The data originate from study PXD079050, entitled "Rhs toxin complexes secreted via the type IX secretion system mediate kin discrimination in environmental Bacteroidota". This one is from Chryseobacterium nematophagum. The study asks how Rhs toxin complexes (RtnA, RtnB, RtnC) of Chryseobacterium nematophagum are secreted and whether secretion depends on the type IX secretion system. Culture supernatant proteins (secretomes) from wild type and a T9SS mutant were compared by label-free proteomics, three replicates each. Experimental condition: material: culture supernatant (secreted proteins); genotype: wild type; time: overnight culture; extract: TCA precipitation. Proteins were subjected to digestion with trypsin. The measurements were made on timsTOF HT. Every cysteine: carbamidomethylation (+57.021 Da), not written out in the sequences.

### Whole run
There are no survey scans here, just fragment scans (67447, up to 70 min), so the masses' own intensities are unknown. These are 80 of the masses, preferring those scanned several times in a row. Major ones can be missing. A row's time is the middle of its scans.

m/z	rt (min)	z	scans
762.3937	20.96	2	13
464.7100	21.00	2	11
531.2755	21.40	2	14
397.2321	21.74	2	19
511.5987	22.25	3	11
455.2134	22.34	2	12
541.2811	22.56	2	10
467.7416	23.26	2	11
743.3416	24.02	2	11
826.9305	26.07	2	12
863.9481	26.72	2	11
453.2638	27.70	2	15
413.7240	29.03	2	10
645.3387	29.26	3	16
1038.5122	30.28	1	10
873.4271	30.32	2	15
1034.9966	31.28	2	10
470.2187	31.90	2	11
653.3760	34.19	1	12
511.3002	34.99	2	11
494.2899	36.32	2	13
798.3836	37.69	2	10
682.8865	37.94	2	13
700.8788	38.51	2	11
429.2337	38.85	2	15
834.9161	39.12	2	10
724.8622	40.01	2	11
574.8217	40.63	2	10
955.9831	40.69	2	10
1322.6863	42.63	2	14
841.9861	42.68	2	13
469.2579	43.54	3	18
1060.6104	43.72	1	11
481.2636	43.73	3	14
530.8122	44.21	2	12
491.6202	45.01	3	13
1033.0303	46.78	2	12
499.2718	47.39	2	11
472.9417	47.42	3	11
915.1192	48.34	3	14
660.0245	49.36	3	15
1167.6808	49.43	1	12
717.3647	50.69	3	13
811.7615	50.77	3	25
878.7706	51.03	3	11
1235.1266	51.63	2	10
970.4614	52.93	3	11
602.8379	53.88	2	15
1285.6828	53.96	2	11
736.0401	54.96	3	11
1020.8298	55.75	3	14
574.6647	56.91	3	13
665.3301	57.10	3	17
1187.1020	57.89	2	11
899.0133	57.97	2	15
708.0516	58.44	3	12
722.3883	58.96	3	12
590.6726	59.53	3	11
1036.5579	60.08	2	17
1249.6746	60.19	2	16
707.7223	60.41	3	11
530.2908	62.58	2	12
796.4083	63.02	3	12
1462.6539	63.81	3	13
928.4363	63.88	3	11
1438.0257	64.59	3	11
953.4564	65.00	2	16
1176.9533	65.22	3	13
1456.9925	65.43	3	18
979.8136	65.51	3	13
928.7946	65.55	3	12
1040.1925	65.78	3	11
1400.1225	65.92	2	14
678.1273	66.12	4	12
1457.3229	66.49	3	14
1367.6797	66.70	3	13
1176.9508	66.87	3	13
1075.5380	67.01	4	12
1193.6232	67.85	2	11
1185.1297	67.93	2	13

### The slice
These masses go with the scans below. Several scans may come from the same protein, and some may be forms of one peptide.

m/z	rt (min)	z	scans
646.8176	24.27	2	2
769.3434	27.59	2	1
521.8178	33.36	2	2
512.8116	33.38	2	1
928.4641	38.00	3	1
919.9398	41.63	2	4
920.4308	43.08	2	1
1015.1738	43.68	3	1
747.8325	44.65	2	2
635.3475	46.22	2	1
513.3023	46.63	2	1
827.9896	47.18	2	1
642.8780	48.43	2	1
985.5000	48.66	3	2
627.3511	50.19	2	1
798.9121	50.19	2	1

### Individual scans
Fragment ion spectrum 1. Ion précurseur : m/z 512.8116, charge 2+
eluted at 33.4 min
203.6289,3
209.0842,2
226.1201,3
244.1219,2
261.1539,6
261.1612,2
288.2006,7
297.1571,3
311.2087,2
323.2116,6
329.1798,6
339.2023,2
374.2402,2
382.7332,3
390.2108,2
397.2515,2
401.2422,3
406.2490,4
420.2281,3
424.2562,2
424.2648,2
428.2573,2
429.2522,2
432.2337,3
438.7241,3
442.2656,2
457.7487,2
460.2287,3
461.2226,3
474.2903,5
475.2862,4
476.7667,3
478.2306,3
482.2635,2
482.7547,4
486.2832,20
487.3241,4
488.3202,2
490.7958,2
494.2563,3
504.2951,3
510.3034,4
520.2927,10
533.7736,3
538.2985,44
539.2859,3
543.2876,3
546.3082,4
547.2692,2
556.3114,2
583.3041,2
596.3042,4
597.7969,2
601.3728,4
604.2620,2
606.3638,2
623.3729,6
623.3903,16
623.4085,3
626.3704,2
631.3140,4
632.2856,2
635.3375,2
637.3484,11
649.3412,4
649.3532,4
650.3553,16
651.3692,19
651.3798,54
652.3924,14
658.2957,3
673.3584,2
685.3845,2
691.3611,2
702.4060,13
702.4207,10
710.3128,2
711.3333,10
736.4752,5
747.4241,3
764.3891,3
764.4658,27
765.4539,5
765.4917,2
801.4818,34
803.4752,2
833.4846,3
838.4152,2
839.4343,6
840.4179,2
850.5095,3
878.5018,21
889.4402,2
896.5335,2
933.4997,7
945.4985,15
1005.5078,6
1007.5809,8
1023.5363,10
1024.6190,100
Top candidate: no confident match

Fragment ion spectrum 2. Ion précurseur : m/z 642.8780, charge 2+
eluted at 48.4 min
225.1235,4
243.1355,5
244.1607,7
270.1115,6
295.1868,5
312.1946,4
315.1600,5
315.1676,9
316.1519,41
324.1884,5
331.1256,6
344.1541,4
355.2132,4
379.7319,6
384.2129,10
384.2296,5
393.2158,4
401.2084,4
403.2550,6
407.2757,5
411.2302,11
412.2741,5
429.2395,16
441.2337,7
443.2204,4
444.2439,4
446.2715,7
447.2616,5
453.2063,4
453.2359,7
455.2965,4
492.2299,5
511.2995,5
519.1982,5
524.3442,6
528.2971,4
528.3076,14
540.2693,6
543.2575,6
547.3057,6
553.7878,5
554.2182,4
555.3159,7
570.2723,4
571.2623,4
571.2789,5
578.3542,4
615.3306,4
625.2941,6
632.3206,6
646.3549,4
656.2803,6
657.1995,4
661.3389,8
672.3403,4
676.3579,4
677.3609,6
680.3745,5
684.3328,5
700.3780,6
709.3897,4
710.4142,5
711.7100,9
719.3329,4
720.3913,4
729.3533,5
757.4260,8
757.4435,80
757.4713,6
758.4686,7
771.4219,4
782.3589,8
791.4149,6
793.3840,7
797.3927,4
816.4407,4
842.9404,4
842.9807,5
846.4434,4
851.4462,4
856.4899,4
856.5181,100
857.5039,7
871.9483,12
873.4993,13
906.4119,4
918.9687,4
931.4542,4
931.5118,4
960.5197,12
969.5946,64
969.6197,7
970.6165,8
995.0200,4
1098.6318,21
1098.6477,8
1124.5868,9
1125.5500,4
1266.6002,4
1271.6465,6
Top candidate: SVEIVLPTLEGK
ID confidence: good, 90%
Source protein: T9SS C-terminal target domain-containing protein (D1632_15930, A0A3M7L8W7)
Annotation:
m/z 547.3057: y5
m/z 757.4435: y7
m/z 856.5181: y8
m/z 969.5946: y9
m/z 1098.6477: y10
m/z 316.1519: b3
m/z 429.2395: b4
m/z 528.3076: b5
m/z 315.1676: y3-H2O
m/z 411.2302: b4-H2O
m/z 225.1235: int(EI-H2O)
m/z 243.1355: int(EI)
m/z 312.1946: int(LPT)
m/z 401.2084: int(TLEG)
m/z 441.2337: int(PTLE)

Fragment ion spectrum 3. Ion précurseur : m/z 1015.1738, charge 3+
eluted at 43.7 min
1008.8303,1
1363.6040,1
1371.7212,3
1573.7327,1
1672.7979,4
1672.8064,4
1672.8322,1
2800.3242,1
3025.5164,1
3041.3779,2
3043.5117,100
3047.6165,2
Top candidate: VNWNDQNHHAFPLVPGDEKEYVPLPK
ID confidence: tentative, 60%
Source protein: Pirin family protein (D1632_15305, A0A3M7L856), if the peptide is right
Annotation:
m/z 1371.7212: y12
m/z 1363.6040: b11
m/z 1573.7327: b13
m/z 1672.7979: b14
m/z 2800.3242: b24
m/z 3043.5117: p

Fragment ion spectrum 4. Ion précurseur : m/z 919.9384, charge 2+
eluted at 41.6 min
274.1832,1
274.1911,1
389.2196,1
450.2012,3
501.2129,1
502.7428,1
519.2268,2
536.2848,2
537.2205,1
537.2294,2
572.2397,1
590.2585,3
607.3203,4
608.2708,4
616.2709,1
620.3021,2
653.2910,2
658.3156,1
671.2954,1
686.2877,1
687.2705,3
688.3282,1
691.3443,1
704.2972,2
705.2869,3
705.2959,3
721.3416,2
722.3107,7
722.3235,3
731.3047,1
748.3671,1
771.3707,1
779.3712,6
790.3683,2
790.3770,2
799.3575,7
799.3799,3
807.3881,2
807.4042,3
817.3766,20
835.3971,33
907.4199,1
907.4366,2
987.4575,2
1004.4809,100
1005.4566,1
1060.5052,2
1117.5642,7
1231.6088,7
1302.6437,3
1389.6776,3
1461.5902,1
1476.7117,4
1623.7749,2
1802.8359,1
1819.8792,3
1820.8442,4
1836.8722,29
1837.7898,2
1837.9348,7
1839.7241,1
Top candidate: GSAFSSANIPQGDAFDVR
ID confidence: firm, 99%
Source protein: T9SS C-terminal target domain-containing protein (D1632_15930, A0A3M7L8W7)
Annotation:
m/z 274.1911: y2
m/z 389.2196: y3
m/z 536.2848: y4
m/z 607.3203: y5
m/z 779.3712: y7
m/z 907.4199: y8
m/z 1004.4809: y9
m/z 502.7428: y9(2+)
m/z 1117.5642: y10
m/z 1231.6088: y11
m/z 1302.6437: y12
m/z 1389.6776: y13
m/z 1476.7117: y14
m/z 1623.7749: y15
m/z 450.2012: b5
m/z 537.2294: b6
m/z 608.2708: b7
m/z 722.3107: b8
m/z 835.3971: b9
m/z 1060.5052: b11
m/z 987.4575: y9-NH3
m/z 519.2268: b6-H2O
m/z 590.2585: b7-H2O
m/z 704.2972: b8-H2O
m/z 705.2869: b8-NH3
m/z 817.3766: b9-H2O
m/z 807.4042: a9
m/z 616.2709: int(PQGDAF)

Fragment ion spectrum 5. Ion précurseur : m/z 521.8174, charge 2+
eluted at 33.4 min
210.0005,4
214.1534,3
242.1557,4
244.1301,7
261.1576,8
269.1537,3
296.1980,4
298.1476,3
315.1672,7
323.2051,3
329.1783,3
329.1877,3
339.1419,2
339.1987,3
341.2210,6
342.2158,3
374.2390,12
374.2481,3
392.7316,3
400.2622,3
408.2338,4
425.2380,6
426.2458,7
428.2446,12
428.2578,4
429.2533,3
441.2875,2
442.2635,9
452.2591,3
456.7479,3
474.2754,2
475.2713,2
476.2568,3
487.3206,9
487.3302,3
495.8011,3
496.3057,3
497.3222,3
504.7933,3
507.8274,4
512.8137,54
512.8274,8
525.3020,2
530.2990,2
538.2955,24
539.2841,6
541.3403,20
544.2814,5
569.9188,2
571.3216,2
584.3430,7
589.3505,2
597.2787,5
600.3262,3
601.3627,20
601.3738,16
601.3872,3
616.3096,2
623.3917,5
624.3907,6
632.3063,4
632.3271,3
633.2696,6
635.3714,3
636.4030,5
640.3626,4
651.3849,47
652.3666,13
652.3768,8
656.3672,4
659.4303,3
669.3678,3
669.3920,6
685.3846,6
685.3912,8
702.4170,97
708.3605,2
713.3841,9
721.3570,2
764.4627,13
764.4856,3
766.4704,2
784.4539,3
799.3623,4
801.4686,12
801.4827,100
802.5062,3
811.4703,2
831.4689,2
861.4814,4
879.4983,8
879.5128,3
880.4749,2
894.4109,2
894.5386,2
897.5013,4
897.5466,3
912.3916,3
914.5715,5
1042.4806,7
Top candidate: QIVTNLINK
ID confidence: firm, 99%
Source protein: T9SS C-terminal target domain-containing protein (D1632_15930, A0A3M7L8W7)
Annotation:
m/z 261.1576: y2
m/z 374.2390: y3
m/z 487.3206: y4
m/z 601.3627: y5
m/z 702.4170: y6
m/z 801.4827: y7
m/z 914.5715: y8
m/z 341.2210: b3
m/z 442.2635: b4
m/z 669.3920: b6
m/z 244.1301: y2-NH3
m/z 584.3430: y5-NH3
m/z 685.3912: y6-NH3
m/z 784.4539: y7-NH3
m/z 392.7316: y7-NH3(2+)
m/z 897.5466: y8-NH3
m/z 323.2051: b3-H2O
m/z 425.2380: b4-NH3
m/z 538.2955: b5-H2O
m/z 539.2841: b5-NH3
m/z 651.3849: b6-H2O
m/z 652.3666: b6-NH3
m/z 764.4627: b7-H2O
m/z 879.4983: b8-NH3
m/z 214.1534: a2
m/z 512.8137: p-H2O(2+)
m/z 315.1672: int(VTN)

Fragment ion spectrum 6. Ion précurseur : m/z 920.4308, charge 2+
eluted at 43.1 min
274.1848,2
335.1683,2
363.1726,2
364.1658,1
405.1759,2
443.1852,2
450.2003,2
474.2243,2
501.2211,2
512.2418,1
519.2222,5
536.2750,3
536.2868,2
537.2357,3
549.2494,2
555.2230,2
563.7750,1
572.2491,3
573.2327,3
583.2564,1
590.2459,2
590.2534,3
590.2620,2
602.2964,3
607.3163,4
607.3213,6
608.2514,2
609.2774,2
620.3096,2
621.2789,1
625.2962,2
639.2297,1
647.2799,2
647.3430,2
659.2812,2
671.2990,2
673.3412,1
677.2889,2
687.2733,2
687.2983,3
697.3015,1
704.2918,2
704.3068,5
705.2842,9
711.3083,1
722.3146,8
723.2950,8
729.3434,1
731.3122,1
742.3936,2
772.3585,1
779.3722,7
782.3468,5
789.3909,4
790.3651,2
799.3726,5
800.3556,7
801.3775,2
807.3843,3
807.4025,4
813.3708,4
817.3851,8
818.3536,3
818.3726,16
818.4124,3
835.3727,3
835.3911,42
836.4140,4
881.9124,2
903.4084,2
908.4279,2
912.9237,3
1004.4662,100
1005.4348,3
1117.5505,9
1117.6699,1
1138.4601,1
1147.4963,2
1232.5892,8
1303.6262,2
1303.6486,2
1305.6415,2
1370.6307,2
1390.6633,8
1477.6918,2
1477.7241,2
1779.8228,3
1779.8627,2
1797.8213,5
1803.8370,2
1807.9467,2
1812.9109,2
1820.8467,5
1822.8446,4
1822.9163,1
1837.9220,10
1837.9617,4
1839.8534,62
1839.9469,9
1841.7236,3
Compared with scan 4, this peptide measures about 0.98 Da heavier. Shared peaks include scan 4's b5, b6, b8, b9, y2, y4, y5 and y7. Shifted by that mass: that scan's y11 to 1232.5892, y12 to 1303.6262, y13 to 1390.6633, y14 to 1477.6918.
Top candidate: GSAFSSANIPQ(+0.98)GDAFDVR
ID confidence: fair, 75%
Runners-up: GSAFSSAN(+0.98)IPQGDAFDVR (speculative, 25%)
These differ only in where the modification sits.
Source protein: T9SS C-terminal target domain-containing protein (D1632_15930, A0A3M7L8W7)
Annotation, assuming the first:
m/z 274.1848: y2
m/z 536.2868: y4
m/z 607.3213: y5
m/z 779.3722: y7
m/z 908.4279: y8
m/z 1232.5892: y11
m/z 1303.6262: y12
m/z 1390.6633: y13
m/z 1477.6918: y14
m/z 363.1726: b4
m/z 450.2003: b5
m/z 537.2357: b6
m/z 722.3146: b8
m/z 835.3911: b9
m/z 519.2222: b6-H2O
m/z 590.2534: b7-H2O
m/z 704.3068: b8-H2O
m/z 705.2842: b8-NH3
m/z 817.3851: b9-H2O
m/z 818.3726: b9-NH3
m/z 807.4025: a9
m/z 1839.8534: p

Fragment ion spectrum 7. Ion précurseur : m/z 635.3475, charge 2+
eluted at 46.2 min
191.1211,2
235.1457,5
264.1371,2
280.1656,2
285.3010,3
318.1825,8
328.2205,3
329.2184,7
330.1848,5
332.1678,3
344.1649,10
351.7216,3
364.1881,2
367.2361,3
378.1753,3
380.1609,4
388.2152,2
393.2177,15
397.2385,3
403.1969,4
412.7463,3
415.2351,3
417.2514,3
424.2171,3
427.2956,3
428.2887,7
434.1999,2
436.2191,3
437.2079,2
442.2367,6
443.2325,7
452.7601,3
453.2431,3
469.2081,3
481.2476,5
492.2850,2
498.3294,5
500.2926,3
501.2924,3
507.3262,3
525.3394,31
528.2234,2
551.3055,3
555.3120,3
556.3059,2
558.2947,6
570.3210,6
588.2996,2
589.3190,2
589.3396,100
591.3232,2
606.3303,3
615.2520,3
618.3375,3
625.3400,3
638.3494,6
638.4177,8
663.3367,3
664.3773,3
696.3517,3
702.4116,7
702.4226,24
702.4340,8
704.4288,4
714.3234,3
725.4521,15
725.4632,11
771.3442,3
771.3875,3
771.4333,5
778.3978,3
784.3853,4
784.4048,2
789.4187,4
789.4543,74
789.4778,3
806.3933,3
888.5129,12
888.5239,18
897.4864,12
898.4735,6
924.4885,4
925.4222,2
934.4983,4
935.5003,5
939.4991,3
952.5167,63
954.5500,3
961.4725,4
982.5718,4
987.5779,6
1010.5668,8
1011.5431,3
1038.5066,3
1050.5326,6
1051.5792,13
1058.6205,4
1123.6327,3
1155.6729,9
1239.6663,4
Top candidate: FAVYSLPVM(+15.99)VK
ID confidence: firm, 99%
Source protein: T9SS C-terminal target domain-containing protein (D1632_15930, A0A3M7L8W7)
Annotation:
m/z 393.2177: y3
m/z 492.2850: y4
m/z 589.3396: y5
m/z 702.4226: y6
m/z 789.4543: y7
m/z 952.5167: y8
m/z 1051.5792: y9
m/z 318.1825: b3
m/z 481.2476: b4
m/z 329.2184: y3-CH4SO
m/z 428.2887: y4-CH4SO
m/z 525.3394: y5-CH4SO
m/z 725.4521: y7-CH4SO
m/z 888.5239: y8-CH4SO
m/z 934.4983: y8-H2O
m/z 935.5003: y8-NH3
m/z 1058.6205: y10-CH4SO
m/z 191.1211: a2
m/z 344.1649: int(PVM(+15.99))
m/z 364.1881: int(YSL)
m/z 443.2325: int(PVM(+15.99)V)

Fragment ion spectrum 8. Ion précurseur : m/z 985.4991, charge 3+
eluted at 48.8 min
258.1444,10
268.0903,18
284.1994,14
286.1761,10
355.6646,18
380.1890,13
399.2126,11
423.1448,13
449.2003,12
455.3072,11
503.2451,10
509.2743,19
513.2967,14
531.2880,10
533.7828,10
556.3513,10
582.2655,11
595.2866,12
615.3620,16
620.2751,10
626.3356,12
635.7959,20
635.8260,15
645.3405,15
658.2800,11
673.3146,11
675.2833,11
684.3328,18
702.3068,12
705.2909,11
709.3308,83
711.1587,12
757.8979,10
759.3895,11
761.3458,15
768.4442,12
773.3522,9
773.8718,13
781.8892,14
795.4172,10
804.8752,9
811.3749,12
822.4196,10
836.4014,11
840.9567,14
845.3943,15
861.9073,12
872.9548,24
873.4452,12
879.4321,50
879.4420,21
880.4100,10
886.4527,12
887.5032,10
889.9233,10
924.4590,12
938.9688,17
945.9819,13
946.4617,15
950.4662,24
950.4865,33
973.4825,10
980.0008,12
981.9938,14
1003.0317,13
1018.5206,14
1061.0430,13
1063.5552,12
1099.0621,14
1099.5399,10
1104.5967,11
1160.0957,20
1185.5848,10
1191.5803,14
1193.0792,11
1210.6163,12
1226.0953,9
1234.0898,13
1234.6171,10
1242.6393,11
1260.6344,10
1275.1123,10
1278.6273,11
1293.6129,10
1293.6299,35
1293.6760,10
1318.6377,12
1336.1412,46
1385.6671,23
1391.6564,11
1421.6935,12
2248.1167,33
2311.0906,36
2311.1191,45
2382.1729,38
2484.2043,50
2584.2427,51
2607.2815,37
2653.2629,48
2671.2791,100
Top candidate: LAVSTTADYAAFHGGTLSGALAGINATM(+15.99)TR
ID confidence: good, 90%
Source protein: T9SS C-terminal target domain-containing protein (D1632_15930, A0A3M7L8W7)
Annotation:
m/z 595.2866: y5
m/z 709.3308: y6
m/z 822.4196: y7
m/z 879.4321: y8
m/z 950.4662: y9
m/z 1063.5552: y10
m/z 945.9819: y19(2+)
m/z 2311.1191: y23
m/z 2382.1729: y24
m/z 1191.5803: y24(2+)
m/z 2584.2427: y26
m/z 2671.2791: y27
m/z 1336.1412: y27(2+)
m/z 1385.6671: y28(2+)
m/z 284.1994: b3
m/z 759.3895: b8
m/z 946.4617: b20(2+)
m/z 531.2880: y5-CH4SO
m/z 1260.6344: y13-H2O
m/z 2607.2815: y27-CH4SO
m/z 2653.2629: y27-H2O
m/z 258.1444: int(AVS)

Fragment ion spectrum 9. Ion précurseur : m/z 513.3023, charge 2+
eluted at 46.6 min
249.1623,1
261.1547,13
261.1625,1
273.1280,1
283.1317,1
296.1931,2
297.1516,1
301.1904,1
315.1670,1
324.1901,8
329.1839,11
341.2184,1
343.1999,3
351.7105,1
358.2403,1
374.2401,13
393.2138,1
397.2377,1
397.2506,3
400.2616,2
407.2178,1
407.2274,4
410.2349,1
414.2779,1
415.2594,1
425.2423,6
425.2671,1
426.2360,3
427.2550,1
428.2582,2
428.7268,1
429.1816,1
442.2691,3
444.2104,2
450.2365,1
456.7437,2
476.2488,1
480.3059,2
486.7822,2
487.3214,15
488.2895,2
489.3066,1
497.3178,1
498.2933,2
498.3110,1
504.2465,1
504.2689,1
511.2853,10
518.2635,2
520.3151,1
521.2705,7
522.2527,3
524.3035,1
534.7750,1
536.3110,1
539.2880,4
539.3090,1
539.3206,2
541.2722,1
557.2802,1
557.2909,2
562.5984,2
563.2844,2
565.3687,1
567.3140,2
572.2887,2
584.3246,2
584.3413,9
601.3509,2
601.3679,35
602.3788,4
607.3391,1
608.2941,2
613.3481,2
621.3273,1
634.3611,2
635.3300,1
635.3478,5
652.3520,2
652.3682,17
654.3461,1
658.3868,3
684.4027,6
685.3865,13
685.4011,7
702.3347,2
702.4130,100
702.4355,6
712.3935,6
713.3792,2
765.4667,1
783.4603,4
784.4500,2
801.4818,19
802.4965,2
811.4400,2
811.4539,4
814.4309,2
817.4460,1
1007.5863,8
Relative to scan 5, the neutral mass is about 17.03 Da lighter. Recurring here: scan 5's y2, y3, y4, y5, y6 and y7. Moved by the same mass: scan 5's b3 to 324.1901, b4 to 425.2423, b6 to 652.3682.
Top candidate: (-17.03)-QIVTNLINK
ID confidence: firm, 99%
Source protein: T9SS C-terminal target domain-containing protein (D1632_15930, A0A3M7L8W7)
Annotation:
m/z 261.1547: y2
m/z 374.2401: y3
m/z 487.3214: y4
m/z 601.3679: y5
m/z 301.1904: y5(2+)
m/z 702.4130: y6
m/z 351.7105: y6(2+)
m/z 801.4818: y7
m/z 324.1901: b3
m/z 425.2423: b4
m/z 539.2880: b5
m/z 652.3682: b6
m/z 584.3413: y5-NH3
m/z 684.4027: y6-H2O
m/z 685.3865: y6-NH3
m/z 343.1999: y6-NH3(2+)
m/z 783.4603: y7-H2O
m/z 784.4500: y7-NH3
m/z 407.2274: b4-H2O
m/z 521.2705: b5-H2O
m/z 522.2527: b5-NH3
m/z 634.3611: b6-H2O
m/z 635.3478: b6-NH3
m/z 296.1931: a3
m/z 511.2853: a5
m/z 315.1670: int(VTN)
m/z 329.1839: int(TNL)
m/z 341.2184: int(NLI)
m/z 442.2691: int(TNLI)

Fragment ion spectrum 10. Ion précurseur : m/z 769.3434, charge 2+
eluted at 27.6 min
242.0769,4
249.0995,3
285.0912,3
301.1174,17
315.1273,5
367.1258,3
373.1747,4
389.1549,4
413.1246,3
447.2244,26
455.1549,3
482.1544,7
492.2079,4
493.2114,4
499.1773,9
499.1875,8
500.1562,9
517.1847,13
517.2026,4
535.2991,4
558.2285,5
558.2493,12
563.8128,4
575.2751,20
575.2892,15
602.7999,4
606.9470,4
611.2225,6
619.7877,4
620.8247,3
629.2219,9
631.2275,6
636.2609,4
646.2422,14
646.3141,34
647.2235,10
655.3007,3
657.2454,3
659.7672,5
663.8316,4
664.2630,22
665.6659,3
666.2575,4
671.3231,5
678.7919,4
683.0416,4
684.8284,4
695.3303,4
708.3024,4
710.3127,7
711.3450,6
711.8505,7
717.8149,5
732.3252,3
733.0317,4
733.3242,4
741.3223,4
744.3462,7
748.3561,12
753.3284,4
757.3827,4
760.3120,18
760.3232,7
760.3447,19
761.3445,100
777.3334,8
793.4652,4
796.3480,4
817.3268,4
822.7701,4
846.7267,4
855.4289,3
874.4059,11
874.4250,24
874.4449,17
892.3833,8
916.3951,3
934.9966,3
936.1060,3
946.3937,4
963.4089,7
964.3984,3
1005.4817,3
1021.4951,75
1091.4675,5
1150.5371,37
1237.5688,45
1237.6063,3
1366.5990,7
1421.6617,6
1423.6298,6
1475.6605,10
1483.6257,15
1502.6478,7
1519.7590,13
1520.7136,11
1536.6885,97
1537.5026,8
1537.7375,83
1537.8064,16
Top candidate: NGESEFIDAQGQDK
ID confidence: firm, 99%
Source protein: T9SS C-terminal target domain-containing protein (D1632_15930, A0A3M7L8W7)
Annotation:
m/z 447.2244: y4
m/z 575.2751: y5
m/z 646.3141: y6
m/z 761.3445: y7
m/z 874.4250: y8
m/z 1021.4951: y9
m/z 1150.5371: y10
m/z 1237.5688: y11
m/z 1366.5990: y12
m/z 1423.6298: y13
m/z 301.1174: b3
m/z 517.1847: b5
m/z 664.2630: b6
m/z 777.3334: b7
m/z 892.3833: b8
m/z 963.4089: b9
m/z 1091.4675: b10
m/z 373.1747: y3-NH3
m/z 558.2493: y5-NH3
m/z 499.1773: b5-H2O
m/z 500.1562: b5-NH3
m/z 646.2422: b6-H2O
m/z 647.2235: b6-NH3
m/z 760.3120: b7-NH3
m/z 946.3937: b9-NH3
m/z 636.2609: a6
m/z 760.3447: p-H2O(2+)
m/z 315.1273: int(DAQ)

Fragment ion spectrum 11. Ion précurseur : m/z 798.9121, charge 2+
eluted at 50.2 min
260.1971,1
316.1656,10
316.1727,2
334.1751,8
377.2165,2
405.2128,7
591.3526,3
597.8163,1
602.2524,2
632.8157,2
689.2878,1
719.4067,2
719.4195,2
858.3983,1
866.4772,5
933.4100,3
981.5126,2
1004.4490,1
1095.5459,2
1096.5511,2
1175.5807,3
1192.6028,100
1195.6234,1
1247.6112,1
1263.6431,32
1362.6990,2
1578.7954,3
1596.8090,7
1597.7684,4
Top candidate: FSVAPNDFQSMIIK
ID confidence: firm, 99%
Source protein: T9SS C-terminal target domain-containing protein (D1632_15930, A0A3M7L8W7)
Annotation:
m/z 260.1971: y2
m/z 591.3526: y5
m/z 719.4067: y6
m/z 866.4772: y7
m/z 981.5126: y8
m/z 1095.5459: y9
m/z 1192.6028: y10
m/z 1263.6431: y11
m/z 1362.6990: y12
m/z 334.1751: b3
m/z 405.2128: b4
m/z 1175.5807: y10-NH3
m/z 316.1656: b3-H2O
m/z 377.2165: a4
m/z 1596.8090: p
m/z 602.2524: int(PNDFQ)
m/z 689.2878: int(PNDFQS)
m/z 1096.5511: y9 M+1

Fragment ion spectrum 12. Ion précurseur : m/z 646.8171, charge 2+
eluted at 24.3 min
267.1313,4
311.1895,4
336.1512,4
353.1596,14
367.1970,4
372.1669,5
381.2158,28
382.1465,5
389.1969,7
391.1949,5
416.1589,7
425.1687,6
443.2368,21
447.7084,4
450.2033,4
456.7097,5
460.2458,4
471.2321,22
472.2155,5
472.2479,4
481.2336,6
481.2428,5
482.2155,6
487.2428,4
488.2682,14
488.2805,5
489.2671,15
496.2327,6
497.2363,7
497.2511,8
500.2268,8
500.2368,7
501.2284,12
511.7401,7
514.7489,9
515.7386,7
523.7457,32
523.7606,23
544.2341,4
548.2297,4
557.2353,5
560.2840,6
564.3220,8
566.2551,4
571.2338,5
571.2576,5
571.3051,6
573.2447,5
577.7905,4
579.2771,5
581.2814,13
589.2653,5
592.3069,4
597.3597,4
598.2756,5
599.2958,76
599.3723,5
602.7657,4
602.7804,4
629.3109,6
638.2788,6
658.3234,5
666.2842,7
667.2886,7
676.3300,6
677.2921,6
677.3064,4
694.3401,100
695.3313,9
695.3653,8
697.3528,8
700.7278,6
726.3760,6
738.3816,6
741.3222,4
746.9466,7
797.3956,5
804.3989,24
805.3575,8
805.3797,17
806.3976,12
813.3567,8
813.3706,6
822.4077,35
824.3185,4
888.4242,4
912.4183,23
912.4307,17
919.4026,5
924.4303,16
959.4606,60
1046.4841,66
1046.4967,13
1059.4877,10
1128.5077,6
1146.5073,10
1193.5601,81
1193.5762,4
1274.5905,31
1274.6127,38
Top candidate: VFSHQPTDFSK
ID confidence: firm, 99%
Source protein: T9SS C-terminal target domain-containing protein (D1632_15930, A0A3M7L8W7)
Annotation:
m/z 381.2158: y3
m/z 496.2327: y4
m/z 694.3401: y6
m/z 822.4077: y7
m/z 959.4606: y8
m/z 1046.4841: y9
m/z 523.7457: y9(2+)
m/z 1193.5601: y10
m/z 471.2321: b4
m/z 599.2958: b5
m/z 797.3956: b7
m/z 912.4183: b8
m/z 456.7097: b8(2+)
m/z 1059.4877: b9
m/z 1146.5073: b10
m/z 579.2771: y5-H2O
m/z 676.3300: y6-H2O
m/z 677.3064: y6-NH3
m/z 804.3989: y7-H2O
m/z 805.3797: y7-NH3
m/z 514.7489: y9-H2O(2+)
m/z 581.2814: b5-H2O
m/z 447.7084: b8-H2O(2+)
m/z 1128.5077: b10-H2O
m/z 443.2368: a4
m/z 372.1669: int(FSH)
m/z 500.2268: int(FSHQ)

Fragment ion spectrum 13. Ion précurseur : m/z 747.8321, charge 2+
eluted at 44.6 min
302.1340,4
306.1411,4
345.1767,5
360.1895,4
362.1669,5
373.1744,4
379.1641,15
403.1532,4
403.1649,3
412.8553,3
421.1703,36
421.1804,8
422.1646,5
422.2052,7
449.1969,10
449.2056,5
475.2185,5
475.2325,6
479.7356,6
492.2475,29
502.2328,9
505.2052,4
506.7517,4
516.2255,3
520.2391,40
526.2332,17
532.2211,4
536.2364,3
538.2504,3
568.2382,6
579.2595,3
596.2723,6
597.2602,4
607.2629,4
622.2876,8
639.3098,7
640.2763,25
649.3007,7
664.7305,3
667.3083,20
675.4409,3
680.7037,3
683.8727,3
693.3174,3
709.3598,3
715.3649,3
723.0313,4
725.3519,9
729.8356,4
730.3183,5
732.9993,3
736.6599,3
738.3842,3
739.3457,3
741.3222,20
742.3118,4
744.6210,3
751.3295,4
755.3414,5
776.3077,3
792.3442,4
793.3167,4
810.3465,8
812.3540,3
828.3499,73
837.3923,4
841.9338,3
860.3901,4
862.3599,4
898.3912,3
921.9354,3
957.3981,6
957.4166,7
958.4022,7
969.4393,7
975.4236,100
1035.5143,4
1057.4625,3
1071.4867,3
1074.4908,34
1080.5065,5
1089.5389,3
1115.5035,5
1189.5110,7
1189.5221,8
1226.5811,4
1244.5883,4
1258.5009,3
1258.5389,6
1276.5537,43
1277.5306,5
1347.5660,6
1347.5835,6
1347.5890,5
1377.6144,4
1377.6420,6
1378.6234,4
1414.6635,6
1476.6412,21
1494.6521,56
Top candidate: no peptide assigned

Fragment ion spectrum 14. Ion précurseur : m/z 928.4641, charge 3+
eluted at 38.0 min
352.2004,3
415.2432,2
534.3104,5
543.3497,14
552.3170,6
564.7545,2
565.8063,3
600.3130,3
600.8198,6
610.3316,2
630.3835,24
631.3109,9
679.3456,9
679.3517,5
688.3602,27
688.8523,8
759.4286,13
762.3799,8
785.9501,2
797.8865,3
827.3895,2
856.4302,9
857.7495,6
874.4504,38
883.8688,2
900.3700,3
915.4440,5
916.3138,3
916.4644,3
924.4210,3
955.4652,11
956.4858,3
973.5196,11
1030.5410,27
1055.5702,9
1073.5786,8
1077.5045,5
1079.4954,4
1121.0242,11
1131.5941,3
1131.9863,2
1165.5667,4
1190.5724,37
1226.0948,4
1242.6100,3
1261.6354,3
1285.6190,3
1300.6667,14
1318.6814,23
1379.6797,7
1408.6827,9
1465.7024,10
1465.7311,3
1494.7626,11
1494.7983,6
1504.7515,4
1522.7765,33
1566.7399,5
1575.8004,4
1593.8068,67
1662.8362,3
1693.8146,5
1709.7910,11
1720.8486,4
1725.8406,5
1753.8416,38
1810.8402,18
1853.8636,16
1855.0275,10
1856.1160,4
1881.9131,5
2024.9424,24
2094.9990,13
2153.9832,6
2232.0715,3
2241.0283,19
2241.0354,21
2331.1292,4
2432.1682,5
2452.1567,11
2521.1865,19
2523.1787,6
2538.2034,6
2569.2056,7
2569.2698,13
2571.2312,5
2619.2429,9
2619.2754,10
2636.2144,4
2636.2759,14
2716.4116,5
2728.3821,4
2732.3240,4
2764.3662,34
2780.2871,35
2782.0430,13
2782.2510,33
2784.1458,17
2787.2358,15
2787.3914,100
Top candidate: TIHTVHPSSIGSTGFACGVDESPISVK
ID confidence: firm, 99%
Source protein: T9SS C-terminal target domain-containing protein (D1632_15930, A0A3M7L8W7)
Annotation:
m/z 543.3497: y5
m/z 630.3835: y6
m/z 759.4286: y7
m/z 874.4504: y8
m/z 973.5196: y9
m/z 1030.5410: y10
m/z 1190.5724: y11
m/z 631.3109: y12(2+)
m/z 1408.6827: y13
m/z 1465.7024: y14
m/z 1566.7399: y15
m/z 827.3895: y16(2+)
m/z 2094.9990: y21
m/z 2232.0715: y22
m/z 2331.1292: y23
m/z 2432.1682: y24
m/z 2569.2056: y25
m/z 352.2004: b3
m/z 552.3170: b5
m/z 1073.5786: b10
m/z 565.8063: b11(2+)
m/z 1318.6814: b13
m/z 688.3602: b14(2+)
m/z 1522.7765: b15
m/z 1593.8068: b16
m/z 1753.8416: b17
m/z 1810.8402: b18
m/z 955.4652: b19(2+)
m/z 2024.9424: b20
m/z 2153.9832: b21
m/z 1077.5045: b21(2+)
m/z 2241.0283: b22
m/z 1121.0242: b22(2+)
m/z 1226.0948: b24(2+)
m/z 2538.2034: b25
m/z 856.4302: y8-H2O
m/z 956.4858: y9-NH3
m/z 534.3104: b5-H2O
m/z 1055.5702: b10-H2O
m/z 600.3130: b12-H2O(2+)
m/z 1300.6667: b13-H2O
m/z 679.3456: b14-H2O(2+)
m/z 1504.7515: b15-H2O
m/z 1575.8004: b16-H2O
m/z 2619.2429: b26-H2O
m/z 1725.8406: a17

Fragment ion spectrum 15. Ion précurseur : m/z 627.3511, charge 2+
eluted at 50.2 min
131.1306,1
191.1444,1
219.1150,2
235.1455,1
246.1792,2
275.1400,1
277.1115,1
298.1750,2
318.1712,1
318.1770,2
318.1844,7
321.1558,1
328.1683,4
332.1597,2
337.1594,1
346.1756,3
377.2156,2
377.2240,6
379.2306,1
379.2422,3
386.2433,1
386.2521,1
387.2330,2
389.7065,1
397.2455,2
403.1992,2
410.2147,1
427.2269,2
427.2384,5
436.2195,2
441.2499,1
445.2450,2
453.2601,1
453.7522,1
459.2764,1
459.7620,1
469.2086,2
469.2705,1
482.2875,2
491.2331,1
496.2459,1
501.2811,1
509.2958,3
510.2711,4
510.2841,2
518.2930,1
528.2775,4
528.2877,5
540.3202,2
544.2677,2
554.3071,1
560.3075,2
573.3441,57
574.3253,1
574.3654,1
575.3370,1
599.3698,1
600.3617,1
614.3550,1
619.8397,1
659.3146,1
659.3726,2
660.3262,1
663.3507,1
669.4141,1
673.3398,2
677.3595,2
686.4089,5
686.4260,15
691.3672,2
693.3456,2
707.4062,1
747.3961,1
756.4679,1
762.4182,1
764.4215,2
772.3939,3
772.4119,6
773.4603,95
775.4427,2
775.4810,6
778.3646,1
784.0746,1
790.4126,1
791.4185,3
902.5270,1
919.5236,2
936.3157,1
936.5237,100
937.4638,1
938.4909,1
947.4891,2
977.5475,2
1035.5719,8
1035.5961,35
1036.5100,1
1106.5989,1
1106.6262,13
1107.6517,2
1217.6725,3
Relative to scan 7, this peptide measures about 15.99 Da lighter. Recurring here: that scan's b3. Moved by the same mass: that scan's y3 to 377.2240, y5 to 573.3441, y6 to 686.4260, y7 to 773.4603, y8 to 936.5237.
Top candidate: FAVYSLPVMVK
ID confidence: firm, 99%
Source protein: T9SS C-terminal target domain-containing protein (D1632_15930, A0A3M7L8W7)
Annotation:
m/z 246.1792: y2
m/z 377.2240: y3
m/z 573.3441: y5
m/z 686.4260: y6
m/z 773.4603: y7
m/z 387.2330: y7(2+)
m/z 936.5237: y8
m/z 1035.5961: y9
m/z 518.2930: y9(2+)
m/z 1106.6262: y10
m/z 219.1150: b2
m/z 318.1844: b3
m/z 459.7620: y8-H2O(2+)
m/z 509.2958: y9-H2O(2+)
m/z 663.3507: b6-H2O
m/z 298.1750: int(SLP)
m/z 328.1683: int(PVM)
m/z 397.2455: int(SLPV)
m/z 427.2384: int(PVMV)

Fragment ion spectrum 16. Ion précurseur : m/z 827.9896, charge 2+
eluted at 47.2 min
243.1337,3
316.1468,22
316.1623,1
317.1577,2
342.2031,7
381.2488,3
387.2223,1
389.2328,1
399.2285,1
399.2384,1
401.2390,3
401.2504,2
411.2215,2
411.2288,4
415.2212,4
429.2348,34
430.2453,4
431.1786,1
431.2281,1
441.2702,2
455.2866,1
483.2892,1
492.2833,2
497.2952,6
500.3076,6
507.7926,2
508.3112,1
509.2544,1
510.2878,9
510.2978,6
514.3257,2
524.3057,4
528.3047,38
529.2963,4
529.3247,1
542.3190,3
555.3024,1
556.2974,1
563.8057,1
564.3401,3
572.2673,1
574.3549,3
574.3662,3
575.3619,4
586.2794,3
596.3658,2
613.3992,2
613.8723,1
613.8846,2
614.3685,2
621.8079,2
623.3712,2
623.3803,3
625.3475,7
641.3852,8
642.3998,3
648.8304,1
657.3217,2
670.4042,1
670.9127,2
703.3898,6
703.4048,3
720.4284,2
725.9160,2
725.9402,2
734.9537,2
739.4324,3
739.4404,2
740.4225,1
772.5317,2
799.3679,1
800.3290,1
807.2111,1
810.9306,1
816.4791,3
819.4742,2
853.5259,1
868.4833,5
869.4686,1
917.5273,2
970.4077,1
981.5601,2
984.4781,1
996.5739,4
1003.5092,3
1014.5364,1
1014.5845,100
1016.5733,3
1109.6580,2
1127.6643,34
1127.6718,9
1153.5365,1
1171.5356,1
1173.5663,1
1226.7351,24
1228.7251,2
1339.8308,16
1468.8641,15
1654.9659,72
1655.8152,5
Compared with scan 2, the neutral mass is about 370.22 Da heavier. Recurring here: that scan's b3, b4 and b5. Shifted by that mass: that scan's y5 to 917.5273 (y8 here), y7 to 1127.6643 (y10 here), y8 to 1226.7351 (y11 here), y9 to 1339.8308 (y12 here), y10 to 1468.8641 (y13 here).
Top candidate: SVEIVLPTLEGKLEK
ID confidence: firm, 99%
Source protein: T9SS C-terminal target domain-containing protein (D1632_15930, A0A3M7L8W7)
Annotation:
m/z 389.2328: y3
m/z 574.3549: y5
m/z 703.4048: y6
m/z 816.4791: y7
m/z 917.5273: y8
m/z 1014.5845: y9
m/z 507.7926: y9(2+)
m/z 1127.6643: y10
m/z 564.3401: y10(2+)
m/z 1226.7351: y11
m/z 613.8723: y11(2+)
m/z 1339.8308: y12
m/z 670.4042: y12(2+)
m/z 1468.8641: y13
m/z 316.1468: b3
m/z 429.2348: b4
m/z 528.3047: b5
m/z 641.3852: b6
m/z 500.3076: y4-NH3
m/z 996.5739: y9-H2O
m/z 1109.6580: y10-H2O
m/z 725.9402: y13-H2O(2+)
m/z 411.2215: b4-H2O
m/z 510.2878: b5-H2O
m/z 623.3803: b6-H2O
m/z 720.4284: b7-H2O
m/z 625.3475: b12-NH3(2+)
m/z 401.2390: a4
m/z 819.4742: p-NH3(2+)
m/z 1654.9659: p
m/z 243.1337: int(EI)
m/z 342.2031: int(VEI)
m/z 441.2702: int(VEIV)
m/z 455.2866: int(EIVL)
m/z 614.3685: y11(2+) M+1

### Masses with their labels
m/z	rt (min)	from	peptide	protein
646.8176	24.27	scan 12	VFSHQPTDFSK	T9SS C-terminal target domain-containing protein (A0A3M7L8W7)
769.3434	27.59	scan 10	NGESEFIDAQGQDK	T9SS C-terminal target domain-containing protein (A0A3M7L8W7)
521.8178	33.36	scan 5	QIVTNLINK	T9SS C-terminal target domain-containing protein (A0A3M7L8W7)
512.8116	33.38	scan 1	unknown	-
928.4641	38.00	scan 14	TIHTVHPSSIGSTGFACGVDESPISVK	T9SS C-terminal target domain-containing protein (A0A3M7L8W7)
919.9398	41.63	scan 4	GSAFSSANIPQGDAFDVR	T9SS C-terminal target domain-containing protein (A0A3M7L8W7)
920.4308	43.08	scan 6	GSAFSSANIPQ(+0.98)GDAFDVR (site uncertain)	T9SS C-terminal target domain-containing protein (A0A3M7L8W7)
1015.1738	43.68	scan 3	VNWNDQNHHAFPLVPGDEKEYVPLPK (uncertain)	Pirin family protein (A0A3M7L856), if the peptide is right
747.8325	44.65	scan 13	unknown	-
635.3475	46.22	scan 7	FAVYSLPVM(+15.99)VK	T9SS C-terminal target domain-containing protein (A0A3M7L8W7)
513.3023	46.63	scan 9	(-17.03)-QIVTNLINK	T9SS C-terminal target domain-containing protein (A0A3M7L8W7)
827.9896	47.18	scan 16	SVEIVLPTLEGKLEK	T9SS C-terminal target domain-containing protein (A0A3M7L8W7)
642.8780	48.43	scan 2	SVEIVLPTLEGK	T9SS C-terminal target domain-containing protein (A0A3M7L8W7)
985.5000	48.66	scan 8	LAVSTTADYAAFHGGTLSGALAGINATM(+15.99)TR	T9SS C-terminal target domain-containing protein (A0A3M7L8W7)
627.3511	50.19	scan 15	FAVYSLPVMVK	T9SS C-terminal target domain-containing protein (A0A3M7L8W7)
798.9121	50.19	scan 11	FSVAPNDFQSMIIK	T9SS C-terminal target domain-containing protein (A0A3M7L8W7)

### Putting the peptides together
- Scans 2, 4, 5, 6, 7, 8, 9, 10, 11, 12, 14, 15 and 16: 10 peptides of T9SS C-terminal target domain-containing protein (D1632_15930, A0A3M7L8W7). These scans cover residues 62-87, 112-166, 177-187, 198-227, 323-340 and 397-405 of its 968 residues.